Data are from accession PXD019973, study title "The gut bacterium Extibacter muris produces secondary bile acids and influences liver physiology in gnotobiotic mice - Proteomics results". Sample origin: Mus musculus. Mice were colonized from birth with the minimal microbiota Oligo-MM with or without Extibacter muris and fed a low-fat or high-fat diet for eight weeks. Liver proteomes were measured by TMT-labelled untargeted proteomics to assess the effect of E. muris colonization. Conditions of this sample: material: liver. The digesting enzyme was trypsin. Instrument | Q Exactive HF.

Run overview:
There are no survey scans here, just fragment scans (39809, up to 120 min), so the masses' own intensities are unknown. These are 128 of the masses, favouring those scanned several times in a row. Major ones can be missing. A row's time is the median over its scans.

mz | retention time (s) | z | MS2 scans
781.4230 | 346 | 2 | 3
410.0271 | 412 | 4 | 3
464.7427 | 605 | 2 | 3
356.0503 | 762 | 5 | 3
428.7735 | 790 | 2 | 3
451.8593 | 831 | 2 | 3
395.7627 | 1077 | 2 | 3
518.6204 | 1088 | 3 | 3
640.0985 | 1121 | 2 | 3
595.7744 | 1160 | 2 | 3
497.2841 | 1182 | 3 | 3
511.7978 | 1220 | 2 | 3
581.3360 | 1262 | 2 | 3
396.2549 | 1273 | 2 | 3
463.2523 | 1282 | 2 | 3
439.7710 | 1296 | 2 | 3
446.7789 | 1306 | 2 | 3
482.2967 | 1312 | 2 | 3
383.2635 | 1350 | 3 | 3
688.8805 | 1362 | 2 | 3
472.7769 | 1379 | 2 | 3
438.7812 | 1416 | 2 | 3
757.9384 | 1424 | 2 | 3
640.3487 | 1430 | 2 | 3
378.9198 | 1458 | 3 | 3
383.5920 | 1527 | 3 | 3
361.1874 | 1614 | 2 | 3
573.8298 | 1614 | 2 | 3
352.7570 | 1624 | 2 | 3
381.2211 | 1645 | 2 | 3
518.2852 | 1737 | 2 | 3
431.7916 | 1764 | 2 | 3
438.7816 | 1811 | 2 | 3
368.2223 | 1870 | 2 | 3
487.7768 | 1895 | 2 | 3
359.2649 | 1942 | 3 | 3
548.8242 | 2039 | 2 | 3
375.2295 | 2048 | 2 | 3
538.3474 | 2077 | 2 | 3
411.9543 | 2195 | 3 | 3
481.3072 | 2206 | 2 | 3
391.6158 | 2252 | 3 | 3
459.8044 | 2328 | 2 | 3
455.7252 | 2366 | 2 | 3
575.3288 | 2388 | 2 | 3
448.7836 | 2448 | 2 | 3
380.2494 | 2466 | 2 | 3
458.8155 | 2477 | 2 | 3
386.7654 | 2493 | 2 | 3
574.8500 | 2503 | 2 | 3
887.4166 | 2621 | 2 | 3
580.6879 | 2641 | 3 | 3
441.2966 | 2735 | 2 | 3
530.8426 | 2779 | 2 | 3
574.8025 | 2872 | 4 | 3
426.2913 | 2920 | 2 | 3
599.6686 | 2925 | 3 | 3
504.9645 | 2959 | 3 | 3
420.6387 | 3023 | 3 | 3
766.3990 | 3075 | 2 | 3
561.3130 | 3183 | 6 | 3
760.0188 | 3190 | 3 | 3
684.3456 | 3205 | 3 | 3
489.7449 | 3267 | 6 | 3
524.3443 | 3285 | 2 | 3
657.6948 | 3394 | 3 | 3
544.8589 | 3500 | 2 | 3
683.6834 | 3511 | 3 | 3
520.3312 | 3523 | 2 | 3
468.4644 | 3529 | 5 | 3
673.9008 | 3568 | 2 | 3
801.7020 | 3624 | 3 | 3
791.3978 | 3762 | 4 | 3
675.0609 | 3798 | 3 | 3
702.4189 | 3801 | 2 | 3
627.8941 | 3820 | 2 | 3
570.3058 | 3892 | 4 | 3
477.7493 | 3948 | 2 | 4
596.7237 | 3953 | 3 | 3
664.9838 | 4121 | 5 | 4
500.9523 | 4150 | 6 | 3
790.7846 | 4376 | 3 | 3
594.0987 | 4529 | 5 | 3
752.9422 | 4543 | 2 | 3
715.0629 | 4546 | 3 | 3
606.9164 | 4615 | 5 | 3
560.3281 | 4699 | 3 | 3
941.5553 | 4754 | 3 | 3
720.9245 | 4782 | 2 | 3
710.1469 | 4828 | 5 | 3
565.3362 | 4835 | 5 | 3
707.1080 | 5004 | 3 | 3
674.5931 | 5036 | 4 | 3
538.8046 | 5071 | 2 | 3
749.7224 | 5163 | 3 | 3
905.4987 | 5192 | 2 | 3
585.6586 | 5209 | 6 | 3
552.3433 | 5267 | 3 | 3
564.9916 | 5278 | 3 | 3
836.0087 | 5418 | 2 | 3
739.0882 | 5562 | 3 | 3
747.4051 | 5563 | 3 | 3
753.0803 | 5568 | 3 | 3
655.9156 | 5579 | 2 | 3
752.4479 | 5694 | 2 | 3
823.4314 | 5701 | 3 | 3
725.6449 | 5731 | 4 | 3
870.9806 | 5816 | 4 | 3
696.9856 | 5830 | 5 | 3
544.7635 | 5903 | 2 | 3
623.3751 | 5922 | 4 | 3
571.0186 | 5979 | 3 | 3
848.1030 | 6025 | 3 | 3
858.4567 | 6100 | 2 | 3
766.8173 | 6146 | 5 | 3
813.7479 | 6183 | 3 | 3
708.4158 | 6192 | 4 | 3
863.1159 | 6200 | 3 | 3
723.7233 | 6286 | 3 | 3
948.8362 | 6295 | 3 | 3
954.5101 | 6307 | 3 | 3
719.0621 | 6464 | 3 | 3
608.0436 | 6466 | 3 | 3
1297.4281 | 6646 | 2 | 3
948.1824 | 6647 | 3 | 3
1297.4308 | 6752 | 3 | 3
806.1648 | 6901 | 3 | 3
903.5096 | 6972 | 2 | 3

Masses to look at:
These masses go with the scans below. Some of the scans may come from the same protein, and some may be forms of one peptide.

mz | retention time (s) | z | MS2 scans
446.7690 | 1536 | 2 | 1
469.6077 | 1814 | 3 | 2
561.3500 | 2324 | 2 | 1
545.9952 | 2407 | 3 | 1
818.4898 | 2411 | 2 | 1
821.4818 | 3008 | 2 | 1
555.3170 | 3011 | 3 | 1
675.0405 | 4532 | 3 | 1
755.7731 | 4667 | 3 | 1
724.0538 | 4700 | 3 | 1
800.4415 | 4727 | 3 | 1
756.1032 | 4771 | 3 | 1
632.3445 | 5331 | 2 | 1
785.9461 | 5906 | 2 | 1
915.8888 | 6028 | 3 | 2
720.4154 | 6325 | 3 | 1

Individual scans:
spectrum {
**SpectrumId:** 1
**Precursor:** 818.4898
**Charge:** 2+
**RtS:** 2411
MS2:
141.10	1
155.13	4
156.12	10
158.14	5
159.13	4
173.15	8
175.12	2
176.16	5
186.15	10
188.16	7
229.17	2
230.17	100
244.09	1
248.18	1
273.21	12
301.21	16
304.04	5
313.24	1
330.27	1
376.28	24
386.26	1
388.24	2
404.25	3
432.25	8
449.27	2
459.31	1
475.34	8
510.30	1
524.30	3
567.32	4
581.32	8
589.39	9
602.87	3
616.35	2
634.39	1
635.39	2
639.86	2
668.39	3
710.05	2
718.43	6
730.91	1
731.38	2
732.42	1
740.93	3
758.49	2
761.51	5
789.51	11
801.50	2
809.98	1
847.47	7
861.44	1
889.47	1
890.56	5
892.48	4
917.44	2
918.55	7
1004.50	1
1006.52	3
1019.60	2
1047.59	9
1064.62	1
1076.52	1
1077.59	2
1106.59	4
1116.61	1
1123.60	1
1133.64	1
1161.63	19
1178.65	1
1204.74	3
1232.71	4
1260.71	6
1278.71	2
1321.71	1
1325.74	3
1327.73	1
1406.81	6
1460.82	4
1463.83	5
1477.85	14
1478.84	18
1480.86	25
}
Candidate peptides: {"[+229.1629]-AMK[+229.1629]EENVK[+229.1629]": 0.99}
From: Carbamoyl-phosphate synthase [ammonia], mitochondrial (Cps1, Q8C196)
Fragment annotation: 230.17 = tag ion, 376.28 = y1, 1161.63 = b6, 301.21 = b1, 273.21 = a1, 789.51 = b3, 1047.59 = b5, 589.39 = y3, 432.25 = b2, 475.34 = y2, 581.32 = b6^2, 918.55 = b4, 847.47 = y5, 718.43 = y4, 1260.71 = b7, 761.51 = a3, 890.56 = a4, 1232.71 = a7, 602.87 = y6^2, 1204.74 = y6, 524.30 = b5^2, 404.25 = a2, 668.39 = y7^2, 1019.60 = a5, 616.35 = internal K[+229.1629]EE, 1133.64 = a6, 809.98 = prec-NH3^2

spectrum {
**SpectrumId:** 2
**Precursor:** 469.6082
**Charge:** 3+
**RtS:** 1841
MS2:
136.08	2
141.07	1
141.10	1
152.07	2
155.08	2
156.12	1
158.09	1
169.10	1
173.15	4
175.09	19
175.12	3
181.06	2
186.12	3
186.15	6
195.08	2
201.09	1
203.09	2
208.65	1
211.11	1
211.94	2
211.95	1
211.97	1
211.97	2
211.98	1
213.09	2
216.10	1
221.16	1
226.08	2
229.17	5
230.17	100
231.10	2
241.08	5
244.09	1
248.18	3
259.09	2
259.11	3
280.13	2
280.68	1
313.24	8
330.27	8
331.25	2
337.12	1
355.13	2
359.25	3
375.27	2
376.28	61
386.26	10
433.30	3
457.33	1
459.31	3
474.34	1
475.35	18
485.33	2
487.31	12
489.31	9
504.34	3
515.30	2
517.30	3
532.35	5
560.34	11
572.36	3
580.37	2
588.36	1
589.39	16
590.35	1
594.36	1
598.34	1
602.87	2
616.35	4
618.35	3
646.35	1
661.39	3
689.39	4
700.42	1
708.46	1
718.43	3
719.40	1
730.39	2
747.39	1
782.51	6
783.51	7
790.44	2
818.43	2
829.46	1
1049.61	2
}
Against scan 1, this peptide measures about 229.16 Da lighter. Shared peaks include that scan's y1, y2, y3, y4 and y6^2. Shifted by that mass: scan 1's b2 to 203.09, b3 to 560.34, b4 to 689.39, b5 to 818.43.
Candidate peptides: {"AMK[+229.1629]EENVK[+229.1629]": 0.99}
From: Carbamoyl-phosphate synthase [ammonia], mitochondrial (Cps1, Q8C196)
Fragment annotation: 230.17 = tag ion, 376.28 = y1, 175.09 = a2, 475.35 = y2, 589.39 = y3, 560.34 = b3, 532.35 = a3, 689.39 = b4, 616.35 = internal K[+229.1629]EE, 661.39 = a4, 359.25 = y1-NH3, 618.35 = internal MK[+229.1629]E, 572.36 = y3-NH3, 718.43 = y4, 203.09 = b2, 730.39 = internal K[+229.1629]EEN, 602.87 = y6^2, 790.44 = a5, 818.43 = b5, 598.34 = internal K[+229.1629]EE-H2O, 829.46 = y5-H2O, 747.39 = internal MK[+229.1629]EE, 700.42 = y4-H2O, 457.33 = y2-H2O, 594.36 = y6-NH3^2, 280.68 = b3^2

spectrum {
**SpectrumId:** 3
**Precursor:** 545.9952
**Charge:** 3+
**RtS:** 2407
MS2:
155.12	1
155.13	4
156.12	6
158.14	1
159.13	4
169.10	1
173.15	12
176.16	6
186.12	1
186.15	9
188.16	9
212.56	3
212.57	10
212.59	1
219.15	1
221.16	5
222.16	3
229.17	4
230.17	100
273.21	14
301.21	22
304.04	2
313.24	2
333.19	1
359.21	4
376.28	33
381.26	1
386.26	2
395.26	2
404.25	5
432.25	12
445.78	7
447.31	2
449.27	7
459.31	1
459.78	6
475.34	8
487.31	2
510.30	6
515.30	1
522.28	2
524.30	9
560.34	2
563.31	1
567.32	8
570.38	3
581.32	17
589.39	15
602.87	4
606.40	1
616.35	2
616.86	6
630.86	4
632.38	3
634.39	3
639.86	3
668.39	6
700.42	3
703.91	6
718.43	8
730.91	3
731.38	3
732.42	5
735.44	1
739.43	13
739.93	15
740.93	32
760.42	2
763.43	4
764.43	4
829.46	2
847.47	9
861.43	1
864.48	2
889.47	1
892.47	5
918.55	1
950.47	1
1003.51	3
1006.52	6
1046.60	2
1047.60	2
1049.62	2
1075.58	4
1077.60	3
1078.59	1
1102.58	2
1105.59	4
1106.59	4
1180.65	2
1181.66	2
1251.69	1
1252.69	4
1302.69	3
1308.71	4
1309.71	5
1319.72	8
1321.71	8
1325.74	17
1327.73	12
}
Same neutral mass as scan 1, at another charge and at about the same time. Recurring here: that scan's b6^2, y1, y2, y3, y4, y5, y6^2 and y7^2.
Candidate peptides: {"[+229.1629]-AMK[+229.1629]EENVK[+229.1629]": 0.99}
From: Carbamoyl-phosphate synthase [ammonia], mitochondrial (Cps1, Q8C196)
Fragment annotation: 230.17 = tag ion, 376.28 = y1, 301.21 = b1, 581.32 = b6^2, 589.39 = y3, 273.21 = a1, 432.25 = b2, 847.47 = y5, 524.30 = b5^2, 718.43 = y4, 475.34 = y2, 459.78 = b4^2, 668.39 = y7^2, 404.25 = a2, 602.87 = y6^2, 630.86 = b7^2, 700.42 = y4-H2O, 395.26 = b3^2, 1047.60 = b5, 829.46 = y5-H2O, 616.35 = internal K[+229.1629]EE, 918.55 = b4

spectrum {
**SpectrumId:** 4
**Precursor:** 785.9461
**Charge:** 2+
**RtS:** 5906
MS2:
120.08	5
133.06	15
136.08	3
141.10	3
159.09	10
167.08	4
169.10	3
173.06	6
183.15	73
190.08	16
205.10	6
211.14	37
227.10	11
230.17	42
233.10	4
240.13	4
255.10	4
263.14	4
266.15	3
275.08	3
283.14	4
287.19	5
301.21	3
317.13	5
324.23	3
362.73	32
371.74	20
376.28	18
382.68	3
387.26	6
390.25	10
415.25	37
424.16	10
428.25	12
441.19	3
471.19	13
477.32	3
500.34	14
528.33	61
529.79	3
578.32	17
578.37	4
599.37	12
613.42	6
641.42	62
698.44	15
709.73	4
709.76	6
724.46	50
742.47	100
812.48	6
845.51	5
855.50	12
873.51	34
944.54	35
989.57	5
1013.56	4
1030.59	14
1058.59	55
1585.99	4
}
Candidate peptides: {"[+229.1629]-GQILTMANPIIGN": 0.99}
From: Carbamoyl-phosphate synthase [ammonia], mitochondrial (Cps1, Q8C196)
Fragment annotation: 742.47 = b5, 183.15 = internal PI-CO, 641.42 = b4, 528.33 = b3, 1058.59 = b8, 724.46 = b5-H2O, 230.17 = tag ion, 415.25 = b2, 211.14 = internal PI, 944.54 = b7, 873.51 = b6, 190.08 = y2, 133.06 = y1, 500.34 = a3, 1030.59 = a8, 855.50 = b6-H2O, 173.06 = y2-NH3, 387.26 = a2, 205.10 = internal TM-CO, 613.42 = a4, 287.19 = b1, 845.51 = a6, 317.13 = internal MAN, 233.10 = internal TM, 283.14 = internal ANP, 324.23 = internal PII

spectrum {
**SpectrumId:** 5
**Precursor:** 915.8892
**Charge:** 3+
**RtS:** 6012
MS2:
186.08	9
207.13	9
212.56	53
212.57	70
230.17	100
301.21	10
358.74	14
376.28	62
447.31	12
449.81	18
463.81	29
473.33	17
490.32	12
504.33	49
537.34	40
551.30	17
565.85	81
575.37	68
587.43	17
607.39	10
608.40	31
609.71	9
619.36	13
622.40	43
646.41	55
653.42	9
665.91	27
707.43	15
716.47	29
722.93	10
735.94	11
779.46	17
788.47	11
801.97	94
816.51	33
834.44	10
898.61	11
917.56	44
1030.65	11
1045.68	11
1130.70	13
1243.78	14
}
Candidate peptides: {"[+229.1629]-K[+229.1629]EPLFGISTGNIITGLAAGAK[+229.1629]": 0.99}
From: Carbamoyl-phosphate synthase [ammonia], mitochondrial (Cps1, Q8C196)
Fragment annotation: 230.17 = tag ion, 801.97 = b11^2, 565.85 = b6^2, 575.37 = y4, 376.28 = y1, 646.41 = y5, 504.33 = y3, 917.56 = y8, 622.40 = b7^2, 537.34 = b5^2, 816.51 = y7, 716.47 = b2, 463.81 = b4^2, 665.91 = b8^2, 587.43 = b1, 707.43 = b9-H2O^2, 1243.78 = b7, 358.74 = b2^2, 1130.70 = b6, 447.31 = y2, 735.94 = b10-H2O^2, 1030.65 = y9

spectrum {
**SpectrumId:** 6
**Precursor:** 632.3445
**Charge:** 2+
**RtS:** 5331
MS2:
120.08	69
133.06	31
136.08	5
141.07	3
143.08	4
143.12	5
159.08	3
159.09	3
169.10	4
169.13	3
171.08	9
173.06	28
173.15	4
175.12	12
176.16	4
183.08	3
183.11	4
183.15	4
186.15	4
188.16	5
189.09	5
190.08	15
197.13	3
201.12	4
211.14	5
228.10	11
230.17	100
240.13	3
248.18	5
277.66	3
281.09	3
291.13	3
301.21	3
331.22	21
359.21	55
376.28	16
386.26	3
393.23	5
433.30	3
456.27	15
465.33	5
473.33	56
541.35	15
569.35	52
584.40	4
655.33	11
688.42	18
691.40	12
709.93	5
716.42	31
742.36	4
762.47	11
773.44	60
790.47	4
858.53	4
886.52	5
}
Candidate peptides: {"[+229.1629]-EPLFGISTGN": 0.99}
From: Carbamoyl-phosphate synthase [ammonia], mitochondrial (Cps1, Q8C196)
Fragment annotation: 230.17 = tag ion, 120.08 = imm(F), 773.44 = b5, 359.21 = b1, 569.35 = b3, 716.42 = b4, 133.06 = y1, 173.06 = y2-NH3, 331.22 = a1, 688.42 = a4, 456.27 = b2, 190.08 = y2, 541.35 = a3, 171.08 = internal ST-H2O, 886.52 = b6, 211.14 = internal PL, 189.09 = internal ST, 858.53 = a6, 183.11 = internal IS-H2O, 201.12 = internal IS, 183.15 = internal PL-CO, 291.13 = y3, 159.08 = internal TG, 141.07 = internal TG-H2O

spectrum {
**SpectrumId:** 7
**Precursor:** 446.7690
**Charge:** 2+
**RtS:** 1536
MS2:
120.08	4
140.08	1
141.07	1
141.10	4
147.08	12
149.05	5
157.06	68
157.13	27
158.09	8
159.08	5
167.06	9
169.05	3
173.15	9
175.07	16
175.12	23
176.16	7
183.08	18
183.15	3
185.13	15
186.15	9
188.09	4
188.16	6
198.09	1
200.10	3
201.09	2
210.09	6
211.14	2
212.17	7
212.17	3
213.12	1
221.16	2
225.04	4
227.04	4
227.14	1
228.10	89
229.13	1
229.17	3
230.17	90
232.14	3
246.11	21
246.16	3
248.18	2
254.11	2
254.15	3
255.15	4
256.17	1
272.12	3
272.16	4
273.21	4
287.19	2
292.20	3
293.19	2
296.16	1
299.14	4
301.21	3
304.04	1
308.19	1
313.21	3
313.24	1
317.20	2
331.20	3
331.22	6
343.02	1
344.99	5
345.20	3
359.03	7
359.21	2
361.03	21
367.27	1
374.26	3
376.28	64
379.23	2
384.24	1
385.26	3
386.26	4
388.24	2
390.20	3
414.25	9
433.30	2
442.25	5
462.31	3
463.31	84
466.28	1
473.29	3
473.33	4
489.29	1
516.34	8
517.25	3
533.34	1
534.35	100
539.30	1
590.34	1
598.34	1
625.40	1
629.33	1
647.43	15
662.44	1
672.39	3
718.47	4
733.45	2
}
Candidate peptides: {"SSALASK[+229.1629]": 0.95}
From: Carbamoyl-phosphate synthase [ammonia], mitochondrial (Cps1, Q8C196) (or a close relative)
Fragment annotation: 534.35 = y3, 230.17 = tag ion, 228.10 = b3-H2O, 463.31 = y2, 157.06 = b2-H2O, 376.28 = y1, 157.13 = internal AL-CO, 246.11 = b3, 175.07 = b2, 647.43 = y4, 185.13 = internal AL, 147.08 = a2, 516.34 = y3-H2O, 159.08 = internal SA, 272.16 = internal SAL, 718.47 = y5, 254.15 = internal SAL-H2O, 256.17 = internal ALA, 141.07 = internal SA-H2O

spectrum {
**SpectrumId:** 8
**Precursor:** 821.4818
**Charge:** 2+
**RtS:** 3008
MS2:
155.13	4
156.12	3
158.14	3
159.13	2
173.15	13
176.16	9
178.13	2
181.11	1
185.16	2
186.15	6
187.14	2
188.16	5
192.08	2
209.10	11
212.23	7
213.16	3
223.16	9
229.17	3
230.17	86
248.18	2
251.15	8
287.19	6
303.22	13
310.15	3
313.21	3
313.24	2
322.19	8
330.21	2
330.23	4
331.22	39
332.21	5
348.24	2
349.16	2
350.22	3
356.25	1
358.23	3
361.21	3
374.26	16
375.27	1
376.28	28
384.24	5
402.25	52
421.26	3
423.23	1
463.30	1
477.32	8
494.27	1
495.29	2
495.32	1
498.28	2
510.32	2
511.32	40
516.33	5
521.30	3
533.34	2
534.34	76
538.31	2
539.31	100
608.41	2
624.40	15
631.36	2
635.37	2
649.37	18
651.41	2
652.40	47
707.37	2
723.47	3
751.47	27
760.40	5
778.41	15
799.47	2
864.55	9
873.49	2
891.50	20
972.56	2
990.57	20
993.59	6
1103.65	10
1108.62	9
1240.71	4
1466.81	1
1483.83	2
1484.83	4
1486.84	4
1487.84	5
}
Candidate peptides: {"[+229.1629]-TAHIVLEDGTK[+229.1629]": 0.99}
From: Carbamoyl-phosphate synthase [ammonia], mitochondrial (Cps1, Q8C196)
Fragment annotation: 539.31 = b3, 230.17 = tag ion, 534.34 = y3, 402.25 = b2, 652.40 = b4, 511.32 = a3, 331.22 = b1, 376.28 = y1, 751.47 = b5, 990.57 = y7, 891.50 = y6, 649.37 = y4, 374.26 = a2, 778.41 = y5, 624.40 = a4, 303.22 = a1, 209.10 = internal AH, 1103.65 = y8, 223.16 = internal HI-CO, 864.55 = b6, 1108.62 = b8, 251.15 = internal HI, 477.32 = y2, 322.19 = internal AHI, 993.59 = b7, 384.24 = b2-H2O, 516.33 = y3-H2O, 760.40 = y5-H2O, 1240.71 = y9, 421.26 = internal AHIV, 350.22 = internal HIV, 723.47 = a5, 521.30 = b3-H2O, 213.16 = internal IV, 972.56 = y7-H2O, 873.49 = y6-H2O, 185.16 = internal IV-CO, 631.36 = y4-H2O, 463.30 = internal HIVL, 181.11 = internal AH-CO

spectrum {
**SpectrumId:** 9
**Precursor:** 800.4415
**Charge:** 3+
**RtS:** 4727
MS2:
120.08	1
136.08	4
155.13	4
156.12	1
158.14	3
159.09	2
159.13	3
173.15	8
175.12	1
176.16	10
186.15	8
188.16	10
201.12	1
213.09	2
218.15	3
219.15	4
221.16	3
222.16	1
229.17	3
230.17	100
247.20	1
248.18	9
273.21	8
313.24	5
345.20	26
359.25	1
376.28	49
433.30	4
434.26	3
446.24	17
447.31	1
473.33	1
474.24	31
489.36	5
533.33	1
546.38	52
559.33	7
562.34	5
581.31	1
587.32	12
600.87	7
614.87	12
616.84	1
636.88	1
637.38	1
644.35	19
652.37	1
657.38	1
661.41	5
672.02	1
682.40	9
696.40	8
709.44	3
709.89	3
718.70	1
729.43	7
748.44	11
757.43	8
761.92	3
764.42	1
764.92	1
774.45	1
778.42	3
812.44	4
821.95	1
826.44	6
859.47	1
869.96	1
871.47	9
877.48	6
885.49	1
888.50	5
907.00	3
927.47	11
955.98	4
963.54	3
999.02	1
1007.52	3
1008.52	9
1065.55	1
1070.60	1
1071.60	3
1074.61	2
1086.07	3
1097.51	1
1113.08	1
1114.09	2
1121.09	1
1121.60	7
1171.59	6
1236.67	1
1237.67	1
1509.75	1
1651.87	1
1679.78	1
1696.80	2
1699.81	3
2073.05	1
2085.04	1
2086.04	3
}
Candidate peptides: {"[+229.1629]-DELGLNK[+229.1629]YMESDGIK[+229.1629]": 0.99}
From: Carbamoyl-phosphate synthase [ammonia], mitochondrial (Cps1, Q8C196)
Fragment annotation: 230.17 = tag ion, 546.38 = y3, 376.28 = y1, 474.24 = b2, 345.20 = b1, 644.35 = b4, 446.24 = a2, 614.87 = b7^2, 587.32 = b3, 748.44 = y5, 927.47 = b12^2, 1008.52 = y7, 871.47 = b6, 757.43 = b5, 696.40 = b8^2, 559.33 = a3, 729.43 = a5, 877.48 = y6, 826.44 = b10^2, 1171.59 = y8, 661.41 = y4, 489.36 = y2, 136.08 = imm(Y), 955.98 = b13^2, 907.00 = y12^2, 761.92 = b9^2, 963.54 = y13^2, 764.92 = y9^2, 859.47 = y6-H2O, 821.95 = y10^2, 869.96 = b11^2, 359.25 = y1-NH3, 652.37 = internal K[+229.1629]YM, 1651.87 = b10

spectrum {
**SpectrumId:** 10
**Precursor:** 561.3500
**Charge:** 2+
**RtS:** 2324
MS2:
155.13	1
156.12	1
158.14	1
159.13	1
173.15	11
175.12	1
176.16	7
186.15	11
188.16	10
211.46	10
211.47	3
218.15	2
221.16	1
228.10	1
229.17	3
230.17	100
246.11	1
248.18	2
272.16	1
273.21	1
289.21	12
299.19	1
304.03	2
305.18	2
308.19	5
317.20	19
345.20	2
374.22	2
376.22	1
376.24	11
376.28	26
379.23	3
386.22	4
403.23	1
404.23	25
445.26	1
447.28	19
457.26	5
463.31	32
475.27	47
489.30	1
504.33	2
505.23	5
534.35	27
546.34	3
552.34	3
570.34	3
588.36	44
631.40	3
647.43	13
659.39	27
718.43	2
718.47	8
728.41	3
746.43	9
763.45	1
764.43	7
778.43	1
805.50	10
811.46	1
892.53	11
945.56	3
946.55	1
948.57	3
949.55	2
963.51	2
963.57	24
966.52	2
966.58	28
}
Relative to scan 7, this peptide measures about 229.16 Da heavier. The peaks in common include scan 7's y1, y2, y3, y4 and y5. Moved by the same mass: that scan's b2 to 404.23, b3 to 475.27.
Candidate peptides: {"[+229.1629]-SSALASK[+229.1629]": 0.99}
From: Carbamoyl-phosphate synthase [ammonia], mitochondrial (Cps1, Q8C196) (or a close relative)
Fragment annotation: 230.17 = tag ion, 475.27 = b3, 588.36 = b4, 463.31 = y2, 534.35 = y3, 659.39 = b5, 376.28 = y1, 404.23 = b2, 317.20 = b1, 447.28 = a3, 647.43 = y4, 289.21 = a1, 376.24 = a2, 805.50 = y6, 746.43 = b6, 718.47 = y5, 457.26 = b3-H2O, 386.22 = b2-H2O, 631.40 = a5, 552.34 = prec-H2O^2, 728.41 = b6-H2O, 570.34 = b4-H2O, 718.43 = a6, 272.16 = internal SAL

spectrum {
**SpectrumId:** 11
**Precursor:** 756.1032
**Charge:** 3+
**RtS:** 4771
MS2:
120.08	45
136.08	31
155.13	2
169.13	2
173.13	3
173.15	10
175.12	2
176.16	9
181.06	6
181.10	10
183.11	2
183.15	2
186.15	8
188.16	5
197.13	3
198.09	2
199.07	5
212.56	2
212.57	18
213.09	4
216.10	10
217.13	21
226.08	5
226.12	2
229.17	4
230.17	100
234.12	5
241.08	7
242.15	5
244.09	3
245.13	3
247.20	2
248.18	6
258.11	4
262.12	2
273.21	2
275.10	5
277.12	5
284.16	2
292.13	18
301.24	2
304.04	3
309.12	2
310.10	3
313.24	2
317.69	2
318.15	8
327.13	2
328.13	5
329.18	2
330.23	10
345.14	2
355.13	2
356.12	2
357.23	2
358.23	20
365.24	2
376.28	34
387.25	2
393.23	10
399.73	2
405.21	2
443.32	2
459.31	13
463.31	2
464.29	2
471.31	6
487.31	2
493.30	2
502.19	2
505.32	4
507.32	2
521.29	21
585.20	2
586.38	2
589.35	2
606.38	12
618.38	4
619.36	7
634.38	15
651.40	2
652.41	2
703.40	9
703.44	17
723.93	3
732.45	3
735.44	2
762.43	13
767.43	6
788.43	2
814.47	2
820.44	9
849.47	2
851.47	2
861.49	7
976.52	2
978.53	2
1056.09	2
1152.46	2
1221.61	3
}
Candidate peptides: {"[+229.1629]-QLFSDK[+229.1629]LN[+0.9840]EINEK[+229.1629]": 0.99}
From: Carbamoyl-phosphate synthase [ammonia], mitochondrial (Cps1, Q8C196)
Fragment annotation: 230.17 = tag ion, 120.08 = imm(F), 376.28 = y1, 358.23 = b1, 330.23 = a1, 820.44 = b5, 703.40 = b8^2, 861.49 = y5, 619.36 = y3, 471.31 = b2, 618.38 = b3, 505.32 = y2, 732.45 = y4, 723.93 = y8^2, 586.38 = internal DK[+229.1629]L, 589.35 = b6^2, 976.52 = y6, 487.31 = y2-H2O, 443.32 = a2

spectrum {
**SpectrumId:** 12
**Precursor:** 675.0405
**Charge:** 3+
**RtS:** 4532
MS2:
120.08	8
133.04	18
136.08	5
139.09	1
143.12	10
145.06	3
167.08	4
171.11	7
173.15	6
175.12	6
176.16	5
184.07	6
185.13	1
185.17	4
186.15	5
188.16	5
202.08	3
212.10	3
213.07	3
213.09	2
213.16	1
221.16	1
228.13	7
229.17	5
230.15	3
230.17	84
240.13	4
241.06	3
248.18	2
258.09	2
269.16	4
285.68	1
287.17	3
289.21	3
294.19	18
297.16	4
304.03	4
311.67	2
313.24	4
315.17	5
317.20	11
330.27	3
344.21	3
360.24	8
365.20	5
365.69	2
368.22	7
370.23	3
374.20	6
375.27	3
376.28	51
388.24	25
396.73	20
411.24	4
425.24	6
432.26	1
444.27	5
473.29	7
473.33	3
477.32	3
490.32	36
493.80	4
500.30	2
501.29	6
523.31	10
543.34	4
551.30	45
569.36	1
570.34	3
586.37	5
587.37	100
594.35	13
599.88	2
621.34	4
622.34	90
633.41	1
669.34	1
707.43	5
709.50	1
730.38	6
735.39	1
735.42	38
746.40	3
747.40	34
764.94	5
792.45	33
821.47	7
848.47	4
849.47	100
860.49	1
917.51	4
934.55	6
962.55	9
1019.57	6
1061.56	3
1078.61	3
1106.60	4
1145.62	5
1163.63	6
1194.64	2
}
Candidate peptides: {"[+229.1629]-SAYALGGLGSGIC[+57.0215]PNK[+229.1629]": 0.99}
From: Carbamoyl-phosphate synthase [ammonia], mitochondrial (Cps1, Q8C196)
Fragment annotation: 587.37 = y3, 849.47 = b7, 622.34 = b4, 230.17 = tag ion, 376.28 = y1, 551.30 = b3, 735.42 = b5, 490.32 = y2, 747.40 = y4, 792.45 = b6, 388.24 = b2, 294.19 = y3^2, 133.04 = imm(C(cam)), 594.35 = a4, 317.20 = b1, 523.31 = a3, 143.12 = internal LG-CO, 962.55 = b8, 360.24 = a2, 473.29 = y2-NH3, 821.47 = a7, 171.11 = internal LG, 228.13 = internal LGG, 730.38 = y4-NH3, 1163.63 = b11, 184.07 = internal GSG-H2O, 1019.57 = b9, 374.20 = y4^2, 934.55 = a8, 136.08 = imm(Y), 1145.62 = b11-H2O, 315.17 = internal GLGS, 707.43 = a5, 1106.60 = b10, 917.51 = y6, 1061.56 = y8, 570.34 = y3-NH3, 145.06 = internal GS, 1078.61 = a10, 289.21 = a1, 370.23 = b2-H2O, 202.08 = internal GSG, 212.10 = internal PN, 365.69 = y4-NH3^2, 258.09 = internal C[+57.0215]P, 569.36 = y3-H2O, 860.49 = y5, 285.68 = y3-NH3^2, 185.13 = internal AL

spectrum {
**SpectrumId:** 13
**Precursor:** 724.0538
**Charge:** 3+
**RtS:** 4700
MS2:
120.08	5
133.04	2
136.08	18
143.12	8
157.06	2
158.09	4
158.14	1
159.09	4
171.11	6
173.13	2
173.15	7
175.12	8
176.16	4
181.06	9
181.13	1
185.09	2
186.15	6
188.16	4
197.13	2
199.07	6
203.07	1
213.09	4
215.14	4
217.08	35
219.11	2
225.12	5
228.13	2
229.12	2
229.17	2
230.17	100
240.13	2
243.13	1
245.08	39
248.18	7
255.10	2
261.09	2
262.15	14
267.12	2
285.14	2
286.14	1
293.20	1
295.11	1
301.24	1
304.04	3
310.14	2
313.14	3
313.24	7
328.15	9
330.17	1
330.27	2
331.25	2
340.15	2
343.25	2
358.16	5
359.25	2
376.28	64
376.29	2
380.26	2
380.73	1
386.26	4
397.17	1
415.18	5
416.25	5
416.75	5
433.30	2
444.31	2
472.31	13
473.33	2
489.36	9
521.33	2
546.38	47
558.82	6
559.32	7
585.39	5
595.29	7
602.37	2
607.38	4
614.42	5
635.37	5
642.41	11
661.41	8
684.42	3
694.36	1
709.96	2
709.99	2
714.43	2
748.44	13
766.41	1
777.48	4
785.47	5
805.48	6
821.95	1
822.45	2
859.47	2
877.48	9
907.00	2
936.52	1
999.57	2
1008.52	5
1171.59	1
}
Relative to scan 9, this peptide measures about 229.16 Da lighter. Shared peaks include scan 9's y3, y4, y5, y6, y7, y8, y10^2 and y12^2. Moved by the same mass: that scan's b2 to 245.08, b3 to 358.16, b4 to 415.18.
Candidate peptides: {"DELGLNK[+229.1629]YMESDGIK[+229.1629]": 0.99}
From: Carbamoyl-phosphate synthase [ammonia], mitochondrial (Cps1, Q8C196)
Fragment annotation: 230.17 = tag ion, 376.28 = y1, 546.38 = y3, 245.08 = b2, 217.08 = a2, 136.08 = imm(Y), 472.31 = internal NK[+229.1629], 748.44 = y5, 642.41 = internal GLNK[+229.1629], 877.48 = y6, 489.36 = y2, 661.41 = y4, 143.12 = internal LG-CO, 171.11 = internal LG, 415.18 = b4, 635.37 = internal NK[+229.1629]Y, 1008.52 = y7, 585.39 = internal LNK[+229.1629], 358.16 = b3, 225.12 = internal EL-H2O, 215.14 = internal EL-CO, 444.31 = internal NK[+229.1629]-CO, 267.12 = internal YM-CO, 261.09 = internal ME, 340.15 = b3-H2O, 228.13 = internal LN, 822.45 = y10^2+i, 859.47 = y6-H2O, 907.00 = y12^2, 521.33 = internal K[+229.1629]Y, 359.25 = y1-NH3, 999.57 = b7, 1171.59 = y8, 821.95 = y10^2, 397.17 = b4-H2O, 286.14 = internal DGI, 243.13 = internal EL, 766.41 = internal NK[+229.1629]YM, 330.17 = a3, 295.11 = internal YM, 203.07 = internal SD

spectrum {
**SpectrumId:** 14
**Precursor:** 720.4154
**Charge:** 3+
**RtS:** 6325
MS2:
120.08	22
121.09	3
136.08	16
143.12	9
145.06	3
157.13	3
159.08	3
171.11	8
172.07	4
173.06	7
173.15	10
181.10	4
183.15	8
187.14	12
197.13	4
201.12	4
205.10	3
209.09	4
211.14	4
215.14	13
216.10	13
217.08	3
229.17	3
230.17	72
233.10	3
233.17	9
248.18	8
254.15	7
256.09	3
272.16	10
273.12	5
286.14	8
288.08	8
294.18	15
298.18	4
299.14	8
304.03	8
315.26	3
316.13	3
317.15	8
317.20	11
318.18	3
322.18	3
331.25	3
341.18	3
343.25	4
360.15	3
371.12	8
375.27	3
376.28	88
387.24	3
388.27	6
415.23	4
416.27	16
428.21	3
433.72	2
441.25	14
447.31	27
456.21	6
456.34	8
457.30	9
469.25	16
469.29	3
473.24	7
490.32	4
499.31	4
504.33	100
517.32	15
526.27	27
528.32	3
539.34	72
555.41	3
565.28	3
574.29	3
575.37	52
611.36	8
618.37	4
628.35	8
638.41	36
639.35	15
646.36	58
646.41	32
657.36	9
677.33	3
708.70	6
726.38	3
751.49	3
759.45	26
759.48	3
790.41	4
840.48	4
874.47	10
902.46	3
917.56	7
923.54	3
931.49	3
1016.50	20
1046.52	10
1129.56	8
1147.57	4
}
Relative to scan 5, the neutral mass is about 586.42 Da lighter. The peaks in common include scan 5's y1, y2, y3, y4, y5 and y8. Shifted by that mass: that scan's b7 to 657.36 (b6 here).
Candidate peptides: {"EPLFGISTGNIITGLAAGAK[+229.1629]": 0.99}
From: Carbamoyl-phosphate synthase [ammonia], mitochondrial (Cps1, Q8C196)
Fragment annotation: 504.33 = y3, 376.28 = y1, 230.17 = tag ion, 575.37 = y4, 646.41 = y5, 526.27 = b5-H2O, 447.31 = y2, 120.08 = imm(F), 1016.50 = b10, 469.25 = b4-H2O, 639.35 = b6-H2O, 272.16 = internal ITG, 874.47 = a9, 657.36 = b6, 254.15 = internal ITG-H2O, 917.56 = y8, 273.12 = internal TGN, 415.23 = internal PLFG, 209.09 = b2-H2O, 726.38 = b7-H2O, 528.32 = internal PLFGI, 360.15 = internal STGN, 318.18 = internal LFG, 322.18 = b3-H2O, 902.46 = b9

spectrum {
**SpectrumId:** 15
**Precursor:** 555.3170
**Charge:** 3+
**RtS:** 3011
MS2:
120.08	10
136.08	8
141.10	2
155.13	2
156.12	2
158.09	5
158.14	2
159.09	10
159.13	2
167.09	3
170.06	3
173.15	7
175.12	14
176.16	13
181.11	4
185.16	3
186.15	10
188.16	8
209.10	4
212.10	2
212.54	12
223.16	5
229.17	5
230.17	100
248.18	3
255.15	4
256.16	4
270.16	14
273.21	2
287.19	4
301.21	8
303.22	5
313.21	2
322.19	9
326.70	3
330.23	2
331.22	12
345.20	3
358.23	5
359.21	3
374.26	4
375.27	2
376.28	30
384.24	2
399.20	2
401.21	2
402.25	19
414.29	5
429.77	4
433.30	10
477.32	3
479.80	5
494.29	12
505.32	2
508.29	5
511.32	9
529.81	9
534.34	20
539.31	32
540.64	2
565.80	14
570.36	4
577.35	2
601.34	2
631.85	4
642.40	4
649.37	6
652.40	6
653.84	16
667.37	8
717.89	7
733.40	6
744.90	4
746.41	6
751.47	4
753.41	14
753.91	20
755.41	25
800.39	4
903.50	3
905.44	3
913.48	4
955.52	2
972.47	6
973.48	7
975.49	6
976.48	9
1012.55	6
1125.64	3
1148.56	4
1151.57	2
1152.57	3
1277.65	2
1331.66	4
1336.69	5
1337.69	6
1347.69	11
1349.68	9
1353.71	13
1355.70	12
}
Against scan 8, this peptide measures about 21.98 Da heavier. Shared peaks include that scan's b2, b3, b4, b5, y1, y2, y3 and y4. Shifted by that mass: that scan's y5 to 800.39, y6 to 913.48, y7 to 1012.55, y8 to 1125.64.
Candidate peptides: {"[+229.1629]-TAHIVLEDGTK[+229.1629] + a sodium ion in place of a proton (+21.982 Da) (site open)": 0.90}
From: Carbamoyl-phosphate synthase [ammonia], mitochondrial (Cps1, Q8C196)
Fragment annotation: 230.17 = tag ion, 539.31 = b3, 376.28 = y1, 534.34 = y3, 402.25 = b2, 270.16 = b3^2, 565.80 = b8^2, 331.22 = b1, 511.32 = a3, 322.19 = internal AHI, 667.37 = y10^2, 1012.55 = y7, 652.40 = b4, 649.37 = y4, 303.22 = a1, 508.29 = b7^2, 913.48 = y6, 631.85 = y9^2, 800.39 = y5, 374.26 = a2, 751.47 = b5, 326.70 = b4^2, 1125.64 = y8, 477.32 = y2, 384.24 = b2-H2O

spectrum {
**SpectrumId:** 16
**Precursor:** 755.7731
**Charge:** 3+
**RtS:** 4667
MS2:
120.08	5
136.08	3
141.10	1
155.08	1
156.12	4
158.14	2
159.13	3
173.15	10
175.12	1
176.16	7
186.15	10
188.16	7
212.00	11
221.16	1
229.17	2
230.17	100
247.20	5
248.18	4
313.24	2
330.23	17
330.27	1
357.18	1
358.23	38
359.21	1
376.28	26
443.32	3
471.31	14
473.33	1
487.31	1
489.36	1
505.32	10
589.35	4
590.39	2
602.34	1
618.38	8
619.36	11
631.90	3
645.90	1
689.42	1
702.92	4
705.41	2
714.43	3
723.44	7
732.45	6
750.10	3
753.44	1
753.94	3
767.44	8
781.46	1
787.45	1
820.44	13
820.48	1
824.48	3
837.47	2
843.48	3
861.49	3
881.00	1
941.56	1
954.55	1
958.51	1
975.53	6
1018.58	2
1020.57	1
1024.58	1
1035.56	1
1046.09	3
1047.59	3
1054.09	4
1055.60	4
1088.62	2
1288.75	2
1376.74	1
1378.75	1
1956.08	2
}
Relative to scan 11, the neutral mass is about 0.99 Da lighter. Recurring here: scan 11's b3, b5, b6^2, y1, y2, y3, y4 and y5. Shifted by that mass, divided by the ion's charge: scan 11's b8^2 to 702.92, y6 to 975.53, y8^2 to 723.44.
Candidate peptides: {"[+229.1629]-QLFSDK[+229.1629]LNEINEK[+229.1629]": 0.99}
From: Carbamoyl-phosphate synthase [ammonia], mitochondrial (Cps1, Q8C196)
Fragment annotation: 230.17 = tag ion, 358.23 = b1, 376.28 = y1, 330.23 = a1, 471.31 = b2, 820.44 = b5, 619.36 = y3, 505.32 = y2, 767.44 = b9^2, 618.38 = b3, 723.44 = y8^2, 732.45 = y4, 975.53 = y6, 120.08 = imm(F), 589.35 = b6^2, 702.92 = b8^2, 443.32 = a2, 861.49 = y5, 714.43 = y4-H2O, 843.48 = y5-H2O, 824.48 = y10^2, 750.10 = prec-NH3^3, 1088.62 = y7, 590.39 = a3, 705.41 = b4, 958.51 = y6-NH3, 487.31 = y2-H2O, 602.34 = y3-NH3, 357.18 = internal LNE, 645.90 = b7^2, 881.00 = b11^2, 954.55 = y12^2

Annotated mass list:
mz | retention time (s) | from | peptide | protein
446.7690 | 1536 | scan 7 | SSALASK[+229.1629] | Cps1 (or a close relative)
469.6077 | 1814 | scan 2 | AMK[+229.1629]EENVK[+229.1629] | Cps1
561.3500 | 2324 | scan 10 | [+229.1629]-SSALASK[+229.1629] | Cps1 (or a close relative)
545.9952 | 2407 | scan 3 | [+229.1629]-AMK[+229.1629]EENVK[+229.1629] | Cps1
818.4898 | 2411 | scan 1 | [+229.1629]-AMK[+229.1629]EENVK[+229.1629] | Cps1
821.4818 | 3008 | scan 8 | [+229.1629]-TAHIVLEDGTK[+229.1629] | Cps1
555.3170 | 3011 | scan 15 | [+229.1629]-TAHIVLEDGTK[+229.1629] and a sodium ion in place of a proton (+21.982 Da), position not fixed by the fragments | Cps1
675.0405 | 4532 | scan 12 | [+229.1629]-SAYALGGLGSGIC[+57.0215]PNK[+229.1629] | Cps1
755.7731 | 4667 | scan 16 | [+229.1629]-QLFSDK[+229.1629]LNEINEK[+229.1629] | Cps1
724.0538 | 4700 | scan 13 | DELGLNK[+229.1629]YMESDGIK[+229.1629] | Cps1
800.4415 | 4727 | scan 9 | [+229.1629]-DELGLNK[+229.1629]YMESDGIK[+229.1629] | Cps1
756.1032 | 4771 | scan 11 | [+229.1629]-QLFSDK[+229.1629]LN[+0.9840]EINEK[+229.1629] | Cps1
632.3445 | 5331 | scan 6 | [+229.1629]-EPLFGISTGN | Cps1
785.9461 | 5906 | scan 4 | [+229.1629]-GQILTMANPIIGN | Cps1
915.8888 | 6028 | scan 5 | [+229.1629]-K[+229.1629]EPLFGISTGNIITGLAAGAK[+229.1629] | Cps1
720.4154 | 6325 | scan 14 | EPLFGISTGNIITGLAAGAK[+229.1629] | Cps1

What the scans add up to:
- Scans 1, 2, 3, 4, 5, 6, 7, 8, 9, 10, 11, 12, 13, 14, 15 and 16: 10 peptides of Carbamoyl-phosphate synthase [ammonia], mitochondrial (Cps1, Q8C196). These scans cover residues 45-55, 91-103, 113-127, 287-307, 451-458, 548-560, 588-603 and 722-728 of its 1500 residues. 1 of the peptides could also come from a close relative.